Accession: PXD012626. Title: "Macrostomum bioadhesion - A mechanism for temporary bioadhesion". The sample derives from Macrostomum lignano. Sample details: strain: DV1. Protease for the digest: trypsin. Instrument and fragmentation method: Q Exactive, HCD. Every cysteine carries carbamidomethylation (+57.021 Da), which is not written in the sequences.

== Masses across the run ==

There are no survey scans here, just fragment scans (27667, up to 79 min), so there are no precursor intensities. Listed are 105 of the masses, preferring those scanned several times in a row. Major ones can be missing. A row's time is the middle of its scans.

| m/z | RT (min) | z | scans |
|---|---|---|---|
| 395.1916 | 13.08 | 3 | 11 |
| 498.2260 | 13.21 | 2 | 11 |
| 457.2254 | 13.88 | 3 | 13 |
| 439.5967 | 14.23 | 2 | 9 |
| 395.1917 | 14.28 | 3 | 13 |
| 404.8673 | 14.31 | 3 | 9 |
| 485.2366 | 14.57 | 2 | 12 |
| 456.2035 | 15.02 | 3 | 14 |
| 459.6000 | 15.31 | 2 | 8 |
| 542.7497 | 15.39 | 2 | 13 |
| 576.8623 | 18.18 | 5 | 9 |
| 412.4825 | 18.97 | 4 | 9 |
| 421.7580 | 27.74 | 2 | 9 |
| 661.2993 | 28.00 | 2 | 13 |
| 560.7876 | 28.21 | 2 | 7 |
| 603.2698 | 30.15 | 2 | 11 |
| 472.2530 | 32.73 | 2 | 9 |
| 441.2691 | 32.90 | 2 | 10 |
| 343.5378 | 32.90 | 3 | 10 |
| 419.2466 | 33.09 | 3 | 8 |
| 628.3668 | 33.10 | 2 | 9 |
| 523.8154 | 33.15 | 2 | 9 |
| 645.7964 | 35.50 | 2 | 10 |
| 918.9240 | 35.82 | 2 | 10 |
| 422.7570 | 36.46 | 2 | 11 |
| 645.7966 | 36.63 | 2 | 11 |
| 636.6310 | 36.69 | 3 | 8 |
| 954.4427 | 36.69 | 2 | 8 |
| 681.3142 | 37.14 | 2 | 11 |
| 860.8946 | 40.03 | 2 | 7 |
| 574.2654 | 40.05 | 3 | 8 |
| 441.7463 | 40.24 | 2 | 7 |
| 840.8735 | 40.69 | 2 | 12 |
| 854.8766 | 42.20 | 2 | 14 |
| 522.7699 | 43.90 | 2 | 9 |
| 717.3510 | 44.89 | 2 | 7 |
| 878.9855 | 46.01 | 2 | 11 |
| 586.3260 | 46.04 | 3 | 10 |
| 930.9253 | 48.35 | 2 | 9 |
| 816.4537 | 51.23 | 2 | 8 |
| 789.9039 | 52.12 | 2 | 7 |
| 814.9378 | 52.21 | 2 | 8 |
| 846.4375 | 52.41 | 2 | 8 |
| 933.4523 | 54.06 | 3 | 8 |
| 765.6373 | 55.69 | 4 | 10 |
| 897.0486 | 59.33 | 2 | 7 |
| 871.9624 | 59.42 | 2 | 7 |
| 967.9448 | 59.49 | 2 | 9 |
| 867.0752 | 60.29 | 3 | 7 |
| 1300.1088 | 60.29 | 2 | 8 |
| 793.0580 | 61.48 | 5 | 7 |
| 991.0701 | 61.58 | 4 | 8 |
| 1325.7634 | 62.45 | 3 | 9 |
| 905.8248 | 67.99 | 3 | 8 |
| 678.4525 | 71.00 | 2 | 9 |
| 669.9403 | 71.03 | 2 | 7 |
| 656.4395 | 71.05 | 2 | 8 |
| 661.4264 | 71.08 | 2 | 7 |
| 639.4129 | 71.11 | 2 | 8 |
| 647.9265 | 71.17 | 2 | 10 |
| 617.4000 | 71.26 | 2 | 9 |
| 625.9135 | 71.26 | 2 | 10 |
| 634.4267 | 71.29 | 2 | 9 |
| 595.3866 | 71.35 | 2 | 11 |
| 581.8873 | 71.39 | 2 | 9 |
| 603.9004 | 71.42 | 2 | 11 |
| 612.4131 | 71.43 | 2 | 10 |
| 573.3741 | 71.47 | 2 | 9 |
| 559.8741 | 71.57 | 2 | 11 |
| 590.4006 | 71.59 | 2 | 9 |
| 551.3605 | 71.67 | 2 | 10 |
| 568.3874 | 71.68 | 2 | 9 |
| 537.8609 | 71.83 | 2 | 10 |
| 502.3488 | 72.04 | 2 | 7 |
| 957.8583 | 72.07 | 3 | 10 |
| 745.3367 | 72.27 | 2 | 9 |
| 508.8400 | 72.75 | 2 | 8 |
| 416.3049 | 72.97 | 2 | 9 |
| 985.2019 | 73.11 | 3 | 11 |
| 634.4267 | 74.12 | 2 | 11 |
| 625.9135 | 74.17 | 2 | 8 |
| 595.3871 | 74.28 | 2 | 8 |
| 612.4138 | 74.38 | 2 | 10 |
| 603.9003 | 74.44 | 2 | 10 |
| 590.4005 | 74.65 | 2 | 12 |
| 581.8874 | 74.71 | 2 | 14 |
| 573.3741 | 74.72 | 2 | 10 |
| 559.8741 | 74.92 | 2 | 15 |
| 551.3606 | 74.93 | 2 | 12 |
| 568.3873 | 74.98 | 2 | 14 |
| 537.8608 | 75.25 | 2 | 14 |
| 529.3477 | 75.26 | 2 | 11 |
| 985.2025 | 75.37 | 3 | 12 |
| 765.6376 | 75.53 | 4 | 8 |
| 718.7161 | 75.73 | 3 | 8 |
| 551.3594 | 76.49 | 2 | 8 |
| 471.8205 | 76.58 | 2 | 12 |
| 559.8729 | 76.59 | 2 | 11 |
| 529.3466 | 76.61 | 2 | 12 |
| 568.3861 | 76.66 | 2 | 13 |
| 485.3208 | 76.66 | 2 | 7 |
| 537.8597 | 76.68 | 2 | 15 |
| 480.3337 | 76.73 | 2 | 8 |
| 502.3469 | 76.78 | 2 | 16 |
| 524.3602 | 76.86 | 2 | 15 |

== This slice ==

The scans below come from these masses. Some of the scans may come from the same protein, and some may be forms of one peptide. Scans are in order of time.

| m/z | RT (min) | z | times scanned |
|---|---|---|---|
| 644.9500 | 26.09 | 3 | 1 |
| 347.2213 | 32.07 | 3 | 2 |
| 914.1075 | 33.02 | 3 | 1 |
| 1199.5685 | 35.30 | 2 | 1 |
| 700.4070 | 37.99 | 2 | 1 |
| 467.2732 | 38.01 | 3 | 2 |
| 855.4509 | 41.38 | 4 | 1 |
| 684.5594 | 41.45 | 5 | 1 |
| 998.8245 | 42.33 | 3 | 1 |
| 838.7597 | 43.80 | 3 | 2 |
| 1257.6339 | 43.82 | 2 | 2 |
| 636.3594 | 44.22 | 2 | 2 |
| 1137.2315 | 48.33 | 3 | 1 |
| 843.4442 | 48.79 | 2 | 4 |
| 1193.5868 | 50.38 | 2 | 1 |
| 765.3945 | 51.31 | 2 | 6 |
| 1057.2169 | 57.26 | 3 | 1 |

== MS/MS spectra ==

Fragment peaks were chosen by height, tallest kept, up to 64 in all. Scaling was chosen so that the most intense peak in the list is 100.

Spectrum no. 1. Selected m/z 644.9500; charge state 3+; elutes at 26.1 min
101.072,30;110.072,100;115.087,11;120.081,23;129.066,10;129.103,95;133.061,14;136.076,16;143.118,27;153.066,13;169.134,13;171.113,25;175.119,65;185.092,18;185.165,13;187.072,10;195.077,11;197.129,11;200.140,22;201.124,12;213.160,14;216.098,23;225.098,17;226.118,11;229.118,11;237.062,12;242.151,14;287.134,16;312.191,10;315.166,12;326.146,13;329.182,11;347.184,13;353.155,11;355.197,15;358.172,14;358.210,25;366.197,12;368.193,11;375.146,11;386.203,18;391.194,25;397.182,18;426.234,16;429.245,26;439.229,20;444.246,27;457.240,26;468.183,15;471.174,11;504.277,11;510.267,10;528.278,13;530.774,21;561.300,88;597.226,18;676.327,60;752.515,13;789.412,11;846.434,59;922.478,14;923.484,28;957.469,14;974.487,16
Annotated peaks:
175.12 → y1+
391.19 → y3+
504.28 → y4+
561.30 → y5+
676.33 → y6+
789.41 → y7+
846.43 → y8+
974.49 → y9+
129.07 → b2+
216.10 → b3+
353.16 → b4+
468.18 → b5+
597.23 → b6+
287.13 → y2-NH3+
386.20 → y7-H2O++
957.47 → y9-NH3+
471.17 → b9-H2O++
101.07 → a2+
143.12 → internal-GL-CO
171.11 → internal-GL
201.12 → internal-LS
225.10 → internal-SH
229.12 → internal-LD
110.07 → Imm-H
What it could be:
#1 AGSHDECTTQGLDGLSER (0.99)
Protein: Fructose-bisphosphate aldolase (A0A1I8GQU2)

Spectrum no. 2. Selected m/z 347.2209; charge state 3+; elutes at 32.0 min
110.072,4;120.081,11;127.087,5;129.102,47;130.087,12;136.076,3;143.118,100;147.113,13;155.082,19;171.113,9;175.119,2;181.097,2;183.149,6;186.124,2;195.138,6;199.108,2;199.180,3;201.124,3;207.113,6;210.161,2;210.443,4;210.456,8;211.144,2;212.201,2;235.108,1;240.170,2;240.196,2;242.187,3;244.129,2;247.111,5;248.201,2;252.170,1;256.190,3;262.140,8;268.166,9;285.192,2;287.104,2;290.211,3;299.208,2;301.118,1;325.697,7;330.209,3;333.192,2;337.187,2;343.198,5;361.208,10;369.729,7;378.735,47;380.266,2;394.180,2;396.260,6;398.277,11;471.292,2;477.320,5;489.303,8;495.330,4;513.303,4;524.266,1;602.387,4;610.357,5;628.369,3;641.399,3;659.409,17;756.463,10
Annotated peaks:
147.11 → y1+
262.14 → y2+
361.21 → y3+
489.30 → y4+
602.39 → y5+
659.41 → y6+
330.21 → y6++
756.46 → y7+
378.74 → y7++
171.11 → b2+
129.10 → y1-H2O+
130.09 → y1-NH3+
244.13 → y2-H2O+
343.20 → y3-H2O+
471.29 → y4-H2O+
641.40 → y6-H2O+
369.73 → y7-H2O++
143.12 → a2+
127.09 → internal-PG-CO
155.08 → internal-PG
183.15 → internal-IP-CO
211.14 → internal-IP
242.19 → internal-IK
268.17 → internal-IPG
299.21 → internal-GIK
396.26 → internal-PGIK
398.28 → internal-GIKV
495.33 → internal-PGIKV
610.36 → internal-PGIKVD
What it could be:
#1 GIIPGIKVDK (0.99)
Protein: Fructose-bisphosphate aldolase (A0A1I8GQU2)

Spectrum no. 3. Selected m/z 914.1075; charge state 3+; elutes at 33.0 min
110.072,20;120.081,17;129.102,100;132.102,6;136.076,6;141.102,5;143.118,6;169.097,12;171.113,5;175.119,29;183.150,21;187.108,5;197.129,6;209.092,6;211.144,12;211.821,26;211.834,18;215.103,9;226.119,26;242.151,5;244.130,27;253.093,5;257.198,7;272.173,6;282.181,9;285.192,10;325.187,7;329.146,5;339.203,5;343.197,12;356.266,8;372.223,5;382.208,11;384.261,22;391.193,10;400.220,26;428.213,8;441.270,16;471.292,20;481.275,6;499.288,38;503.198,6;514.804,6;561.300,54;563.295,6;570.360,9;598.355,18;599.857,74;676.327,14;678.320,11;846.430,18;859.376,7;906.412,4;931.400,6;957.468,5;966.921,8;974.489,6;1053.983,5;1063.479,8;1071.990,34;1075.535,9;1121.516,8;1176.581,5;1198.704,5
Compared with scan 1, this peptide measures about 807.47 Da heavier. Shared peaks include scan 1's y1+, y3+, y5+, y6+, y8+ and y9+.
Annotated peaks:
175.12 → y1+
391.19 → y3+
561.30 → y5+
676.33 → y6+
846.43 → y8+
974.49 → y9+
1075.54 → y10+
1176.58 → y11+
859.38 → y15++
931.40 → y17++
966.92 → y18++
1071.99 → y20++
1121.52 → y21++
215.10 → b2+
343.20 → b3+
400.22 → b4+
499.29 → b5+
598.36 → b6+
244.13 → y4-NH3++
957.47 → y9-NH3+
1063.48 → y20-NH3++
325.19 → b3-H2O+
382.21 → b4-H2O+
481.28 → b5-H2O+
339.20 → b7-H2O++
187.11 → a2+
372.22 → a4+
471.29 → a5+
570.36 → a6+
143.12 → internal-GL-CO
171.11 → internal-GL
183.15 → internal-PL-CO
197.13 → internal-VP
211.14 → internal-PL
242.15 → internal-LAG
253.09 → internal-HD
282.18 → internal-PLA
285.19 → internal-KGV
384.26 → internal-KGVV
563.30 → internal-PLAGSH
110.07 → Imm-H
What it could be:
#1 VDKGVVPLAGSHDECTTQGLDGLSER (0.99)
Protein: Fructose-bisphosphate aldolase (A0A1I8GQU2)

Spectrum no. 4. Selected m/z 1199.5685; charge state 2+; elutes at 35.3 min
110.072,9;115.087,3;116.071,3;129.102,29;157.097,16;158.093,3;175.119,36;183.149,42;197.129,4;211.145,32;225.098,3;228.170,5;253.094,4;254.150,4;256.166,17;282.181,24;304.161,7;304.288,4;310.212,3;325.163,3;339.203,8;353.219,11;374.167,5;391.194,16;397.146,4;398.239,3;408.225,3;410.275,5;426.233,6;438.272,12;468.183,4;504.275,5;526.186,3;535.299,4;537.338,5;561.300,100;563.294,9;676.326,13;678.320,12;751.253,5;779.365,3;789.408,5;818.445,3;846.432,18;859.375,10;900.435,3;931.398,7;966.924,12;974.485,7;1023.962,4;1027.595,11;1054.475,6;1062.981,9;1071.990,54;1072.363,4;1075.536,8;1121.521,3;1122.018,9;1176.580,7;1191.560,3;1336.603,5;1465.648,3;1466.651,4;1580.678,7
Relative to scan 3, this peptide measures about 342.18 Da lighter. Shared peaks include that scan's y9+, y10+, y11+, y15++, y17++, y18++, y20++ and y21++.
Annotated peaks:
175.12 → y1+
304.16 → y2+
391.19 → y3+
504.28 → y4+
561.30 → y5+
676.33 → y6+
789.41 → y7+
846.43 → y8+
974.49 → y9+
1075.54 → y10+
1176.58 → y11+
1336.60 → y12+
1465.65 → y13+
1580.68 → y14+
859.38 → y15++
931.40 → y17++
966.92 → y18++
1071.99 → y20++
1121.52 → y21++
157.10 → b2+
256.17 → b3+
353.22 → b4+
537.34 → b6+
818.45 → b9+
158.09 → y1-NH3+
374.17 → y3-NH3+
1062.98 → y20-H2O++
129.10 → a2+
228.17 → a3+
183.15 → internal-PL-CO
197.13 → internal-VP
211.15 → internal-PL
225.10 → internal-SH
253.09 → internal-HD
282.18 → internal-PLA
310.21 → internal-VPL
339.20 → internal-PLAG
397.15 → internal-GSHD
426.23 → internal-PLAGS
563.29 → internal-PLAGSH
110.07 → Imm-H
1466.65 → y13+ iso1
What it could be:
#1 GVVPLAGSHDECTTQGLDGLSER (0.99)
Protein: Fructose-bisphosphate aldolase (A0A1I8GQU2)

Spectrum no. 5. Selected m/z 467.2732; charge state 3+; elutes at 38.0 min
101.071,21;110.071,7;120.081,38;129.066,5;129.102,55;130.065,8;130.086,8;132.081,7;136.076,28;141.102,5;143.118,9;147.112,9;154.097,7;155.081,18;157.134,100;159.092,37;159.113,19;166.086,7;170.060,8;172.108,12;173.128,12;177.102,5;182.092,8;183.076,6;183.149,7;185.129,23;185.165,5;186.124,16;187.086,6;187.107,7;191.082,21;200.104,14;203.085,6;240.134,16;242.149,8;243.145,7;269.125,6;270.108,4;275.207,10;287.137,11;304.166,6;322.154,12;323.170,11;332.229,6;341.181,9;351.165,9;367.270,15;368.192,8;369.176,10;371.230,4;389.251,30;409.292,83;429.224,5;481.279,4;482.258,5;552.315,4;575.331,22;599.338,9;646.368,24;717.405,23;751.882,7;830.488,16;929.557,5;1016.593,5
Annotated peaks:
147.11 → y1+
275.21 → y2+
332.23 → y3+
389.25 → y4+
575.33 → y5+
646.37 → y6+
717.41 → y7+
830.49 → y8+
929.56 → y9+
1016.59 → y10+
185.13 → b2+
129.10 → y1-H2O+
130.09 → y1-NH3+
599.34 → y12-H2O++
552.32 → b6-H2O+
157.13 → a2+
243.15 → internal-GGK
269.13 → internal-QAS-H2O
287.14 → internal-QAS
371.23 → internal-ASVL
429.22 → internal-WGGK
101.07 → Imm-Q
159.09 → Imm-W
What it could be:
#1 ALQASVLAAWGGKK (0.99)
Protein: Fructose-bisphosphate aldolase (A0A1I8GQU2)

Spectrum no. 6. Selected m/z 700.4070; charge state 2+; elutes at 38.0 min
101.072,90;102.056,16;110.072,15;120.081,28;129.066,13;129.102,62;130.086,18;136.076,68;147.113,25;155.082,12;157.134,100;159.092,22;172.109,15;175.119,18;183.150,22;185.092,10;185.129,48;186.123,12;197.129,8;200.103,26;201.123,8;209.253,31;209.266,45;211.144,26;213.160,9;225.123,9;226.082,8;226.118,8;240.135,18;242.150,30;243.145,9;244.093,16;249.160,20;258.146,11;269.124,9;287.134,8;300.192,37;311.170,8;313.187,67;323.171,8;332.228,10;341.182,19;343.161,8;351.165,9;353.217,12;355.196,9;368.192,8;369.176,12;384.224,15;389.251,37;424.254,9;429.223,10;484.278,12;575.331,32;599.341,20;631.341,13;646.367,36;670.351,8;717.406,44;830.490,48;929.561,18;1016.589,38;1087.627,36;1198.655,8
The same neutral mass as scan 5, in a different charge state and at about the same time. The peaks in common include scan 5's y3+, y4+, y5+, y6+, y7+, y8+, y9+ and y10+.
Annotated peaks:
147.11 → y1+
332.23 → y3+
389.25 → y4+
575.33 → y5+
646.37 → y6+
717.41 → y7+
830.49 → y8+
929.56 → y9+
1016.59 → y10+
1087.63 → y11+
185.13 → b2+
313.19 → b3+
384.22 → b4+
129.10 → y1-H2O+
130.09 → y1-NH3+
1198.66 → y12-NH3+
599.34 → y12-H2O++
157.13 → a2+
172.11 → internal-QA-CO
186.12 → internal-GK
200.10 → internal-QA
213.16 → internal-VL
240.14 → internal-ASV-H2O
242.15 → internal-LQ
243.15 → internal-GGK
258.15 → internal-ASV
269.12 → internal-QAS-H2O
287.13 → internal-QAS
300.19 → internal-SVL
429.22 → internal-WGGK
101.07 → Imm-Q
159.09 → Imm-W
What it could be:
#1 ALQASVLAAWGGKK (0.99)
Protein: Fructose-bisphosphate aldolase (A0A1I8GQU2)

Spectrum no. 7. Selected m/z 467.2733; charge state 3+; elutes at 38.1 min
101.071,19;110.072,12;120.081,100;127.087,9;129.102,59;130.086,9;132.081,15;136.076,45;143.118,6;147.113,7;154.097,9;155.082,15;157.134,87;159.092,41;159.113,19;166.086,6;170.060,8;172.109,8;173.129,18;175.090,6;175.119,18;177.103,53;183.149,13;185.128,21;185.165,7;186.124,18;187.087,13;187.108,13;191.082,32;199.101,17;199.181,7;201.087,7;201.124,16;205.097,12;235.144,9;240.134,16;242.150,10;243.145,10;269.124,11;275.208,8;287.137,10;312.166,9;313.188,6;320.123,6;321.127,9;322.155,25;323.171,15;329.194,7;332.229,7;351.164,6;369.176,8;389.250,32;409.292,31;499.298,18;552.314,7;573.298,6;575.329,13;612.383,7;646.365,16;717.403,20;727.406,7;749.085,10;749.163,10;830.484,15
Same precursor as scan 5 and at about the same time. Shared peaks include that scan's y1+, y2+, y3+, y4+, y5+, y6+, y7+ and y8+.
Annotated peaks:
147.11 → y1+
275.21 → y2+
332.23 → y3+
389.25 → y4+
575.33 → y5+
646.37 → y6+
717.40 → y7+
830.48 → y8+
185.13 → b2+
313.19 → b3+
129.10 → y1-H2O+
130.09 → y1-NH3+
552.31 → b6-H2O+
157.13 → a2+
243.15 → internal-GGK
269.12 → internal-QAS-H2O
287.14 → internal-QAS
101.07 → Imm-Q
159.09 → Imm-W
What it could be:
#1 ALQASVLAAWGGKK (0.99)
Protein: Fructose-bisphosphate aldolase (A0A1I8GQU2)

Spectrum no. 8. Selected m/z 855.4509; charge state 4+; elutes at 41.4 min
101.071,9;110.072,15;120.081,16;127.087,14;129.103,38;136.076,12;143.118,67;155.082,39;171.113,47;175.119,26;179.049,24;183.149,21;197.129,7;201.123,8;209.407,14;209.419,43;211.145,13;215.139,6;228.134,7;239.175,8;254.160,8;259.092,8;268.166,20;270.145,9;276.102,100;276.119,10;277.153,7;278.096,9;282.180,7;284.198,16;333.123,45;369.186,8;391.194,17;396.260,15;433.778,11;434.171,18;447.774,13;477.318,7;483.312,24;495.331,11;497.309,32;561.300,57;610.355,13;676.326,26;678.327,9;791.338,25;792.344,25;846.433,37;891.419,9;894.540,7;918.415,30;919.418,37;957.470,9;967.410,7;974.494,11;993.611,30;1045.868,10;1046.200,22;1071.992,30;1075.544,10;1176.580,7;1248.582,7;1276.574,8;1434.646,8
Against scan 3, this peptide measures about 678.47 Da heavier. Recurring here: scan 3's y3+, y5+, y6+, y8+, y9+, y10+, y11+ and y20++.
Annotated peaks:
175.12 → y1+
391.19 → y3+
561.30 → y5+
676.33 → y6+
846.43 → y8+
974.49 → y9+
1075.54 → y10+
1176.58 → y11+
1071.99 → y20++
1045.87 → y30+++
171.11 → b2+
284.20 → b3+
957.47 → y9-NH3+
143.12 → a2+
268.17 → internal-IPG
282.18 → internal-PLA
396.26 → internal-PGIK
495.33 → internal-PGIKV
610.36 → internal-PGIKVD
101.07 → Imm-Q
110.07 → Imm-H
1046.20 → y30+++ iso1
What it could be:
#1 GIIPGIKVDKGVVPLAGSHDECTTQGLDGLSER (0.90)
Protein: Fructose-bisphosphate aldolase (A0A1I8GQU2)

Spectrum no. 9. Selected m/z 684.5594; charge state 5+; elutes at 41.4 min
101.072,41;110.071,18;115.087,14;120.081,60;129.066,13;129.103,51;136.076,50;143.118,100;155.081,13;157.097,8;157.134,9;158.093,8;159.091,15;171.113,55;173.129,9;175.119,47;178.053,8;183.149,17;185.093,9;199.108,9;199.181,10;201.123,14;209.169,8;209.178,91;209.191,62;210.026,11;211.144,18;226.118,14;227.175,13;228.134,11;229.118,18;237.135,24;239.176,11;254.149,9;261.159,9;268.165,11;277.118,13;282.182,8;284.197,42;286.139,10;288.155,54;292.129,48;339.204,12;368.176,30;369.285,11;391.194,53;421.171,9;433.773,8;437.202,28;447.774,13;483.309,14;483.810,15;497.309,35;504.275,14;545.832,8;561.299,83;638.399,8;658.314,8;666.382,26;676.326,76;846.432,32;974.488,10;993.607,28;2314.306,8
The same neutral mass as scan 8, in a different charge state and at about the same time. Recurring here: scan 8's b2+, b3+, y1+, y3+, y5+, y6+, y8+ and y9+.
Annotated peaks:
175.12 → y1+
391.19 → y3+
504.28 → y4+
561.30 → y5+
676.33 → y6+
846.43 → y8+
974.49 → y9+
171.11 → b2+
284.20 → b3+
158.09 → y1-NH3+
658.31 → y6-H2O+
143.12 → a2+
268.17 → internal-IPG
282.18 → internal-PLA
286.14 → internal-GLD
339.20 → internal-PLAG
101.07 → Imm-Q
110.07 → Imm-H
What it could be:
#1 GIIPGIKVDKGVVPLAGSHDECTTQGLDGLSER (0.90)
Protein: Fructose-bisphosphate aldolase (A0A1I8GQU2)

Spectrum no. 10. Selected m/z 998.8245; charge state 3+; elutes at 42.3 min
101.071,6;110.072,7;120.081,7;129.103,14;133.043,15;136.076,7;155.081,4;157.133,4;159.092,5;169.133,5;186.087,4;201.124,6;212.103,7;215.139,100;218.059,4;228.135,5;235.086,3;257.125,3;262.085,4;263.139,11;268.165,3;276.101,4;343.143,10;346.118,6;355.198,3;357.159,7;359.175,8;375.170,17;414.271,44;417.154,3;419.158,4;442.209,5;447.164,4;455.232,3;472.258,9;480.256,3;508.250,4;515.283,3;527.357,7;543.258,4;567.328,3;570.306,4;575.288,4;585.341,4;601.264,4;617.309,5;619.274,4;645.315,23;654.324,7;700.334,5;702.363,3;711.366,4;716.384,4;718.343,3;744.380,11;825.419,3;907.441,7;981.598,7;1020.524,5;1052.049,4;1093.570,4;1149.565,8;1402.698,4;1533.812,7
Annotated peaks:
215.14 → y2+
375.17 → y3+
508.25 → b5+
645.32 → b6+
744.38 → b7+
907.44 → b8+
1020.52 → b9+
1149.57 → b10+
575.29 → b10++
654.32 → b12++
1533.81 → b14+
1052.05 → b19++
357.16 → y3-H2O+
1402.70 → b13-H2O+
1093.57 → b20-H2O++
157.13 → a2+
480.26 → a5+
716.38 → a7+
186.09 → internal-GQ
201.12 → internal-VT
212.10 → internal-PN
218.06 → internal-CG
257.13 → internal-GQA
262.09 → internal-TC
263.14 → internal-VY
343.14 → internal-PNM
346.12 → internal-CGQ
417.15 → internal-CGQA
442.21 → internal-PNMV
447.16 → internal-TCGQ
543.26 → internal-PNMVT
101.07 → Imm-Q
110.07 → Imm-H
133.04 → Imm-C(cam)
136.08 → Imm-Y
What it could be:
#1 ALADHHVYLEGTLLKPNMVTCGQACPV (0.90)
Protein: Fructose-bisphosphate aldolase (A0A1I8GQU2)

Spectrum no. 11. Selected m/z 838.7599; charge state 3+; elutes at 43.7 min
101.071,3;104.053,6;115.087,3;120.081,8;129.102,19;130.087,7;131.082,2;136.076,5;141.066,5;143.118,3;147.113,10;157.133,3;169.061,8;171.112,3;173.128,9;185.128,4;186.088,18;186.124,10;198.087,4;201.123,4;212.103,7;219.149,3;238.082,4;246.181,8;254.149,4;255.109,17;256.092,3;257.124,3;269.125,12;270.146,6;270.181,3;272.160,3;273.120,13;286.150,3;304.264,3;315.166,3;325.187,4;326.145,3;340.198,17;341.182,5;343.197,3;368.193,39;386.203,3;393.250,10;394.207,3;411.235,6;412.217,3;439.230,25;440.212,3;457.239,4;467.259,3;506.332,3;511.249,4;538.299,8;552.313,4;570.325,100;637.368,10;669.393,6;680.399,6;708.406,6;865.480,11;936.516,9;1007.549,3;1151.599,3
Annotated peaks:
147.11 → y1+
246.18 → y2+
393.25 → y3+
506.33 → y4+
680.40 → y6+
865.48 → y8+
936.52 → y9+
1007.55 → y10+
1151.60 → y12+
186.09 → b2+
273.12 → b3+
386.20 → b4+
457.24 → b5+
129.10 → y1-H2O+
130.09 → y1-NH3+
169.06 → b2-NH3+
255.11 → b3-H2O+
256.09 → b3-NH3+
368.19 → b4-H2O+
439.23 → b5-H2O+
440.21 → b5-NH3+
511.25 → b6-NH3+
143.12 → internal-LG-CO
157.13 → internal-LA-CO
171.11 → internal-LG
173.13 → internal-SL-CO
185.13 → internal-LA
186.12 → internal-GK
201.12 → internal-SL
254.15 → internal-SLA-H2O
257.12 → internal-AGQ
272.16 → internal-SLA
315.17 → internal-NSL
343.20 → internal-SLAA
101.07 → Imm-Q
104.05 → Imm-M
120.08 → Imm-F
136.08 → Imm-Y
What it could be:
#1 ANSLAALGKYEGGMGSAAGQSSLFVK (0.98)
Protein: Fructose-bisphosphate aldolase (A0A1I8GQU2)

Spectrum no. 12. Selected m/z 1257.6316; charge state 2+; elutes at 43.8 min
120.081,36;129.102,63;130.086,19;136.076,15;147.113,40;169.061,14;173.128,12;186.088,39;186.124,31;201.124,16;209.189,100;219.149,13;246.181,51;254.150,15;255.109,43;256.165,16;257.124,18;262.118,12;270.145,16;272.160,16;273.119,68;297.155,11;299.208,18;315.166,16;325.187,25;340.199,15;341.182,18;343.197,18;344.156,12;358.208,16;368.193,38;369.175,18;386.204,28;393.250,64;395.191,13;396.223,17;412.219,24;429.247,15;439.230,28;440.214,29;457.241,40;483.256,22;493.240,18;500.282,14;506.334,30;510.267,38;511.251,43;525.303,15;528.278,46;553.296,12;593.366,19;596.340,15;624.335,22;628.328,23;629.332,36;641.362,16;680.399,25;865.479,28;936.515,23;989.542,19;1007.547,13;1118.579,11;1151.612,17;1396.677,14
Same neutral mass as scan 11, in a different charge state and at about the same time. The peaks in common include scan 11's y2+, y3+, y4+, y6+, y8+, y9+, y10+ and y12+.
Annotated peaks:
147.11 → y1+
246.18 → y2+
393.25 → y3+
506.33 → y4+
593.37 → y5+
680.40 → y6+
865.48 → y8+
936.52 → y9+
1007.55 → y10+
1151.61 → y12+
1396.68 → y15+
186.09 → b2+
273.12 → b3+
386.20 → b4+
457.24 → b5+
528.28 → b6+
641.36 → b7+
989.54 → b10+
1118.58 → b11+
129.10 → y1-H2O+
130.09 → y1-NH3+
169.06 → b2-NH3+
255.11 → b3-H2O+
368.19 → b4-H2O+
369.18 → b4-NH3+
439.23 → b5-H2O+
440.21 → b5-NH3+
510.27 → b6-H2O+
511.25 → b6-NH3+
624.34 → b7-NH3+
358.21 → a4+
429.25 → a5+
500.28 → a6+
173.13 → internal-SL-CO
186.12 → internal-GK
201.12 → internal-SL
254.15 → internal-SLA-H2O
256.17 → internal-LAA
257.12 → internal-AGQ
272.16 → internal-SLA
297.16 → internal-NSL-H2O
299.21 → internal-LGK
315.17 → internal-NSL
343.20 → internal-SLAA
344.16 → internal-AGQS
120.08 → Imm-F
136.08 → Imm-Y
What it could be:
#1 ANSLAALGKYEGGMGSAAGQSSLFVK (0.99)
Protein: Fructose-bisphosphate aldolase (A0A1I8GQU2)

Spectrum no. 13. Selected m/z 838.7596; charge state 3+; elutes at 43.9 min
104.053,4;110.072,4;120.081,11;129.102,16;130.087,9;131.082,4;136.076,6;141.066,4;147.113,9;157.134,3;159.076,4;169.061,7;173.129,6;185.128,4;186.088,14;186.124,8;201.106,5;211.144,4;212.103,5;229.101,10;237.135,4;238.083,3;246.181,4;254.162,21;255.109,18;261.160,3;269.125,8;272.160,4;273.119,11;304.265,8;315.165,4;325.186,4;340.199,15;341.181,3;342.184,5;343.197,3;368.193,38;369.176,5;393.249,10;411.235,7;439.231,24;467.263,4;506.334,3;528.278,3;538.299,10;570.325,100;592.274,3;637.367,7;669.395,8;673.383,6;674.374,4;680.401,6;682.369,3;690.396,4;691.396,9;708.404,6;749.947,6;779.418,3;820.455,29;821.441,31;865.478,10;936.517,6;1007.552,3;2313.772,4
The same precursor as scan 11 and at about the same time. Recurring here: scan 11's y1+, y2+, y3+, y4+, y6+, y8+, y9+ and y10+.
Annotated peaks:
147.11 → y1+
246.18 → y2+
393.25 → y3+
506.33 → y4+
680.40 → y6+
865.48 → y8+
936.52 → y9+
1007.55 → y10+
186.09 → b2+
273.12 → b3+
528.28 → b6+
129.10 → y1-H2O+
130.09 → y1-NH3+
169.06 → b2-NH3+
255.11 → b3-H2O+
368.19 → b4-H2O+
369.18 → b4-NH3+
439.23 → b5-H2O+
272.16 → internal-SLA
315.17 → internal-NSL
343.20 → internal-SLAA
104.05 → Imm-M
120.08 → Imm-F
136.08 → Imm-Y
What it could be:
#1 ANSLAALGKYEGGMGSAAGQSSLFVK (0.90)
Protein: Fructose-bisphosphate aldolase (A0A1I8GQU2)

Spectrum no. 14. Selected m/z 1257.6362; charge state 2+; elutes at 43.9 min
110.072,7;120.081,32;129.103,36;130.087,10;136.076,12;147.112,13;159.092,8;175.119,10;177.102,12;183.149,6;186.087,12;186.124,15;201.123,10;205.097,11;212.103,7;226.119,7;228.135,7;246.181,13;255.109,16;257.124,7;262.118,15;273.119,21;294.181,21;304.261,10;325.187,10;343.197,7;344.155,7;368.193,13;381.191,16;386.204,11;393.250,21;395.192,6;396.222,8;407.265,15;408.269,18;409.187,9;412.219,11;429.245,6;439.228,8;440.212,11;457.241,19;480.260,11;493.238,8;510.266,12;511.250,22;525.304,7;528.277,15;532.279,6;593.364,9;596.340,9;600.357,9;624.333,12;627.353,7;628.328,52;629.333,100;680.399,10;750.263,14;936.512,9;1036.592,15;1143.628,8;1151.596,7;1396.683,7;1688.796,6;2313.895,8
The same neutral mass as scan 11, at another charge and at about the same time. The peaks in common include scan 11's b4+, b5+, y1+, y2+, y3+, y6+, y9+ and y12+.
Annotated peaks:
147.11 → y1+
246.18 → y2+
393.25 → y3+
593.36 → y5+
680.40 → y6+
936.51 → y9+
1151.60 → y12+
1396.68 → y15+
1688.80 → y17+
186.09 → b2+
273.12 → b3+
386.20 → b4+
457.24 → b5+
528.28 → b6+
129.10 → y1-H2O+
130.09 → y1-NH3+
255.11 → b3-H2O+
368.19 → b4-H2O+
439.23 → b5-H2O+
440.21 → b5-NH3+
510.27 → b6-H2O+
511.25 → b6-NH3+
624.33 → b7-NH3+
429.25 → a5+
257.12 → internal-AGQ
343.20 → internal-SLAA
344.16 → internal-AGQS
120.08 → Imm-F
136.08 → Imm-Y
What it could be:
#1 ANSLAALGKYEGGMGSAAGQSSLFVK (0.98)
Protein: Fructose-bisphosphate aldolase (A0A1I8GQU2)

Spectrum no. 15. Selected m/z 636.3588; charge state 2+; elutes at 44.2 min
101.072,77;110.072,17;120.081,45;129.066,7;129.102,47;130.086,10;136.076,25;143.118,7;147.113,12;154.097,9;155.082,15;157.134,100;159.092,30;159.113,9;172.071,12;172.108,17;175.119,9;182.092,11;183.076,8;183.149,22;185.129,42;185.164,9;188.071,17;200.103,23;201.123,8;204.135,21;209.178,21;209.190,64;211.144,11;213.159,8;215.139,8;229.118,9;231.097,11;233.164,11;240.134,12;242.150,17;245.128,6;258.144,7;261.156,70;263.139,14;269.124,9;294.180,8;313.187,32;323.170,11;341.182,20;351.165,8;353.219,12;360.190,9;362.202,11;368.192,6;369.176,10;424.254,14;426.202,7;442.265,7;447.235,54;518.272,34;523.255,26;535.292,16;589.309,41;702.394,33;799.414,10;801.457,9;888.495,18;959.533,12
Relative to scan 5, this peptide measures about 128.09 Da lighter. Recurring here: scan 5's b2+ and y1+. Shifted by that mass: that scan's y3+ to 204.14 (y2+ here), y4+ to 261.16 (y3+ here), y5+ to 447.24 (y4+ here), y6+ to 518.27 (y5+ here), y7+ to 589.31 (y6+ here).
Annotated peaks:
147.11 → y1+
204.14 → y2+
261.16 → y3+
447.24 → y4+
518.27 → y5+
589.31 → y6+
702.39 → y7+
801.46 → y8+
888.50 → y9+
959.53 → y10+
185.13 → b2+
313.19 → b3+
129.10 → y1-H2O+
130.09 → y1-NH3+
535.29 → y11-H2O++
157.13 → a2+
172.11 → internal-QA-CO
185.16 → internal-VL-CO
200.10 → internal-QA
213.16 → internal-VL
240.13 → internal-ASV-H2O
242.15 → internal-LQ
258.14 → internal-ASV
101.07 → Imm-Q
159.09 → Imm-W
What it could be:
#1 ALQASVLAAWGGK (0.99)
Protein: Fructose-bisphosphate aldolase (A0A1I8GQU2)

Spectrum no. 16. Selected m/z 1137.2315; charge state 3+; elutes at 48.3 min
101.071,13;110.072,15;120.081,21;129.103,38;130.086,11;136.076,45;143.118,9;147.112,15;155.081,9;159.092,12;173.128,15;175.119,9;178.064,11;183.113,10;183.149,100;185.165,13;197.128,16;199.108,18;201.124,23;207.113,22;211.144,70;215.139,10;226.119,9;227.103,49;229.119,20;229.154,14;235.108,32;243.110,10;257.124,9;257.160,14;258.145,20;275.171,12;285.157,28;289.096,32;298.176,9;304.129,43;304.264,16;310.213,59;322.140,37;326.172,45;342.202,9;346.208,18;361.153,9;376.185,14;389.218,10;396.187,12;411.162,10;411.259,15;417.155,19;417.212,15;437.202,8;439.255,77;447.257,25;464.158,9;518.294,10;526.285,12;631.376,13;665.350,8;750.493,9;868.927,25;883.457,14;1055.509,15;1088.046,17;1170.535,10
Annotated peaks:
147.11 → y1+
275.17 → y2+
346.21 → y3+
447.26 → y4+
518.29 → y5+
631.38 → y6+
883.46 → y8+
1055.51 → y10+
1170.54 → y11+
868.93 → y16++
1088.05 → y20++
235.11 → b2+
322.14 → b3+
129.10 → y1-H2O+
130.09 → y1-NH3+
257.16 → y2-H2O+
258.15 → y2-NH3+
304.13 → b3-H2O+
417.21 → b4-H2O+
207.11 → a2+
285.16 → internal-NGL
310.21 → internal-LVP
326.17 → internal-VEP
342.20 → internal-IVE
361.15 → internal-SIC
417.16 → internal-CQQ
439.26 → internal-PIVE
665.35 → internal-PIVEPE
101.07 → Imm-Q
110.07 → Imm-H
136.08 → Imm-Y
What it could be:
#1 YASICQQNGLVPIVEPEVLQDGDHDLATAQK via the M+1 peak (0.85)
Protein: Fructose-bisphosphate aldolase (A0A1I8GQU2)

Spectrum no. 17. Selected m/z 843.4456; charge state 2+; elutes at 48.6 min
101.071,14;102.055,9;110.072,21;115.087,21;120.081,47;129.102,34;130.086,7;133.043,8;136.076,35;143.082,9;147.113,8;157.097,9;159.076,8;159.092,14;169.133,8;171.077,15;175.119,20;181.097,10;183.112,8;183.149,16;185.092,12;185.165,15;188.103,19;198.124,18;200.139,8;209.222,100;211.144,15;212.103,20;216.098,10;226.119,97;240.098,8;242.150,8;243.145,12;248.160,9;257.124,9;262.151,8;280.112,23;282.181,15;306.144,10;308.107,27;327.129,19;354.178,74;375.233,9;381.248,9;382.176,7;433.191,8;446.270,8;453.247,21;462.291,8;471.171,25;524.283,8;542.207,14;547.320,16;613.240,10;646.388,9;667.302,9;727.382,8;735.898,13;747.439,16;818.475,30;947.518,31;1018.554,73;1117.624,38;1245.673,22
Annotated peaks:
175.12 → y1+
262.15 → y2+
375.23 → y3+
446.27 → y4+
547.32 → y5+
646.39 → y6+
747.44 → y7+
818.48 → y8+
947.52 → y9+
1018.55 → y10+
1117.62 → y11+
1245.67 → y12+
735.90 → y14++
216.10 → b2+
727.38 → y14-NH3++
188.10 → a2+
354.18 → internal-PQQ
453.25 → internal-PQQV
524.28 → internal-PQQVA
101.07 → Imm-Q
102.06 → Imm-E
What it could be:
#1 NTPQQVAEATVTALSR (0.99)
Protein: Fructose-bisphosphate aldolase (A0A1I8GQU2)

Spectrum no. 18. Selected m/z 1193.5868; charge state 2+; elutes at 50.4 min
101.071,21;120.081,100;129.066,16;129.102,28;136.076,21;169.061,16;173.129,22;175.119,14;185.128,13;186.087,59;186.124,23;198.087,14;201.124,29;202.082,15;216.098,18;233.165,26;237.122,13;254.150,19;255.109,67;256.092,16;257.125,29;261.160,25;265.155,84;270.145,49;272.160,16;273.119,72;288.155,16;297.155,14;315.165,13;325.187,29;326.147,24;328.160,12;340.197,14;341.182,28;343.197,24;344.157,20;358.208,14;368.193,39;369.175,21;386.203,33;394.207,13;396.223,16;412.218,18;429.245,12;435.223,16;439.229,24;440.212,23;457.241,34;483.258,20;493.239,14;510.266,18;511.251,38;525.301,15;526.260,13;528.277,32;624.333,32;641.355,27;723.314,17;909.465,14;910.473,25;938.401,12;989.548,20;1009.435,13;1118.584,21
Against scan 12, the neutral mass is about 128.09 Da lighter. The peaks in common include that scan's b2+, b3+, b4+, b5+, b6+, b7+, b10+ and b11+. Moved by the same mass: scan 12's y3+ to 265.16 (y2+ here).
Annotated peaks:
265.16 → y2+
186.09 → b2+
273.12 → b3+
386.20 → b4+
457.24 → b5+
528.28 → b6+
641.36 → b7+
989.55 → b10+
1118.58 → b11+
169.06 → b2-NH3+
255.11 → b3-H2O+
256.09 → b3-NH3+
368.19 → b4-H2O+
369.18 → b4-NH3+
439.23 → b5-H2O+
440.21 → b5-NH3+
510.27 → b6-H2O+
511.25 → b6-NH3+
624.33 → b7-NH3+
358.21 → a4+
429.25 → a5+
129.07 → internal-AG
173.13 → internal-SL-CO
185.13 → internal-LA
186.12 → internal-GK
198.09 → internal-QS-H2O
201.12 → internal-SL
202.08 → internal-NS
216.10 → internal-QS
233.17 → internal-LF-CO
254.15 → internal-SLA-H2O
257.13 → internal-AGQ
261.16 → internal-LF
270.15 → internal-SSL-H2O
272.16 → internal-SLA
288.16 → internal-SSL
297.16 → internal-NSL-H2O
315.17 → internal-NSL
328.16 → internal-AAGQ
343.20 → internal-SLAA
344.16 → internal-AGQS
435.22 → internal-SSLF
101.07 → Imm-Q
120.08 → Imm-F
136.08 → Imm-Y
What it could be:
#1 ANSLAALGKYEGGMGSAAGQSSLFV (0.90)
Protein: Fructose-bisphosphate aldolase (A0A1I8GQU2)

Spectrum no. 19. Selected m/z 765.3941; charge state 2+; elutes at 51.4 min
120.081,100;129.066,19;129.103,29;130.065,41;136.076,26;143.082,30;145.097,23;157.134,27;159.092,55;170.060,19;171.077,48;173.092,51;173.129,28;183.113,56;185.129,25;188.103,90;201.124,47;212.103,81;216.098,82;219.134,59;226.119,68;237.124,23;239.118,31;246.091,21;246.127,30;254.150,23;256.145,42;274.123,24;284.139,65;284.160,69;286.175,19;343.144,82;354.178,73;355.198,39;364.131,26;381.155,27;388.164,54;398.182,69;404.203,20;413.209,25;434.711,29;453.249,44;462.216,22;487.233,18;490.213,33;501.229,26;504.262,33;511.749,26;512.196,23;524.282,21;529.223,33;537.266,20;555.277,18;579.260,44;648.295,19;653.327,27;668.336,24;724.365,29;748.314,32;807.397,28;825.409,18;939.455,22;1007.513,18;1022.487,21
Annotated peaks:
219.13 → y2+
216.10 → b2+
668.34 → b6+
939.46 → b9+
201.12 → y2-H2O+
1022.49 → b10-H2O+
188.10 → a2+
What it could be:
#1 NTPQQVAEATVTALS (0.80)
Protein: Fructose-bisphosphate aldolase (A0A1I8GQU2), if the peptide is right

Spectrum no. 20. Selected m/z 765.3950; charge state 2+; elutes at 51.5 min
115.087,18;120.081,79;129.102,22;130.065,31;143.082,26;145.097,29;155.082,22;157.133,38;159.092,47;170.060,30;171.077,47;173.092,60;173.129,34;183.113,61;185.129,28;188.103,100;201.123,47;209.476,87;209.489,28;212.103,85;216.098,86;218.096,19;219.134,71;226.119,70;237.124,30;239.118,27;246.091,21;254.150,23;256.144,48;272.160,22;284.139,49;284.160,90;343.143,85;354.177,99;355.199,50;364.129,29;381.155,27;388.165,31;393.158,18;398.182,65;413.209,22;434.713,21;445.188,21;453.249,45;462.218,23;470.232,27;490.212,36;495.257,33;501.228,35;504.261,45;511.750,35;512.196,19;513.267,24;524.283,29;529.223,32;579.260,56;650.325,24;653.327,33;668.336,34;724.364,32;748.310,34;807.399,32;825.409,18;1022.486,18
Annotated peaks:
219.13 → y2+
216.10 → b2+
668.34 → b6+
201.12 → y2-H2O+
272.16 → y3-H2O+
650.33 → b6-H2O+
1022.49 → b10-H2O+
188.10 → a2+
What it could be:
#1 NTPQQVAEATVTALS (0.60)
Protein: Fructose-bisphosphate aldolase (A0A1I8GQU2), if the peptide is right

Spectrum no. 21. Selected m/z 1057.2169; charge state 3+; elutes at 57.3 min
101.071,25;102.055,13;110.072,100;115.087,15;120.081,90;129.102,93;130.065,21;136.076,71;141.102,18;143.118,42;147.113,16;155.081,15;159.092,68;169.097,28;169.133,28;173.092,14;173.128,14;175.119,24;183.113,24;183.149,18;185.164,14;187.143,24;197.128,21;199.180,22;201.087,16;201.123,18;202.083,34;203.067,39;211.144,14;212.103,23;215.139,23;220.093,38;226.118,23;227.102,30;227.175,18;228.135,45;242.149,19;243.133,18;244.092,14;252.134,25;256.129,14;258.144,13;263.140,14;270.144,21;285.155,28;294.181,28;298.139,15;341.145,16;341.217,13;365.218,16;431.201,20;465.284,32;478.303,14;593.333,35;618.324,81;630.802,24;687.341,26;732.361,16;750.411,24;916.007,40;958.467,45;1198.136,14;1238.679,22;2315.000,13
Annotated peaks: no assignments
What it could be: unidentified

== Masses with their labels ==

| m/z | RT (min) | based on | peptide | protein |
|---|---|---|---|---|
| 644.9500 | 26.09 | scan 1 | AGSHDECTTQGLDGLSER | Fructose-bisphosphate aldolase (A0A1I8GQU2) |
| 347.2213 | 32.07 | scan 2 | GIIPGIKVDK | Fructose-bisphosphate aldolase (A0A1I8GQU2) |
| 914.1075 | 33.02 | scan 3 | VDKGVVPLAGSHDECTTQGLDGLSER | Fructose-bisphosphate aldolase (A0A1I8GQU2) |
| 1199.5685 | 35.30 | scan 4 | GVVPLAGSHDECTTQGLDGLSER | Fructose-bisphosphate aldolase (A0A1I8GQU2) |
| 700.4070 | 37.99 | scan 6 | ALQASVLAAWGGKK | Fructose-bisphosphate aldolase (A0A1I8GQU2) |
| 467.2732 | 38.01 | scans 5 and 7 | ALQASVLAAWGGKK | Fructose-bisphosphate aldolase (A0A1I8GQU2) |
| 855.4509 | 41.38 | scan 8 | GIIPGIKVDKGVVPLAGSHDECTTQGLDGLSER | Fructose-bisphosphate aldolase (A0A1I8GQU2) |
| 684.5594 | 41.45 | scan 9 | GIIPGIKVDKGVVPLAGSHDECTTQGLDGLSER | Fructose-bisphosphate aldolase (A0A1I8GQU2) |
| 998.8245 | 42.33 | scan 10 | ALADHHVYLEGTLLKPNMVTCGQACPV | Fructose-bisphosphate aldolase (A0A1I8GQU2) |
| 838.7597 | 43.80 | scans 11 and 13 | ANSLAALGKYEGGMGSAAGQSSLFVK | Fructose-bisphosphate aldolase (A0A1I8GQU2) |
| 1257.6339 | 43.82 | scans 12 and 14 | ANSLAALGKYEGGMGSAAGQSSLFVK | Fructose-bisphosphate aldolase (A0A1I8GQU2) |
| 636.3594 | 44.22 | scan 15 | ALQASVLAAWGGK | Fructose-bisphosphate aldolase (A0A1I8GQU2) |
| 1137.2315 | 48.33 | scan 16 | YASICQQNGLVPIVEPEVLQDGDHDLATAQK via the M+1 peak | Fructose-bisphosphate aldolase (A0A1I8GQU2) |
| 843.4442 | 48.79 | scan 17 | NTPQQVAEATVTALSR | Fructose-bisphosphate aldolase (A0A1I8GQU2) |
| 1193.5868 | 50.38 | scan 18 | ANSLAALGKYEGGMGSAAGQSSLFV | Fructose-bisphosphate aldolase (A0A1I8GQU2) |
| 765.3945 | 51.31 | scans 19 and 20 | NTPQQVAEATVTALS (uncertain) | Fructose-bisphosphate aldolase (A0A1I8GQU2), if the peptide is right |
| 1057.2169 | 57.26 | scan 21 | not assigned | - |

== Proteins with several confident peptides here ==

- Scans 1, 2, 3, 4, 5, 6, 7, 8, 9, 10, 11, 12, 13, 14, 15, 16, 17 and 18: 12 peptides of Fructose-bisphosphate aldolase (A0A1I8GQU2). These scans cover residues 102-134, 174-204, 216-242, 244-259, 305-318 and 334-359 of its 363 residues. Scans 19 and 20 may belong here too.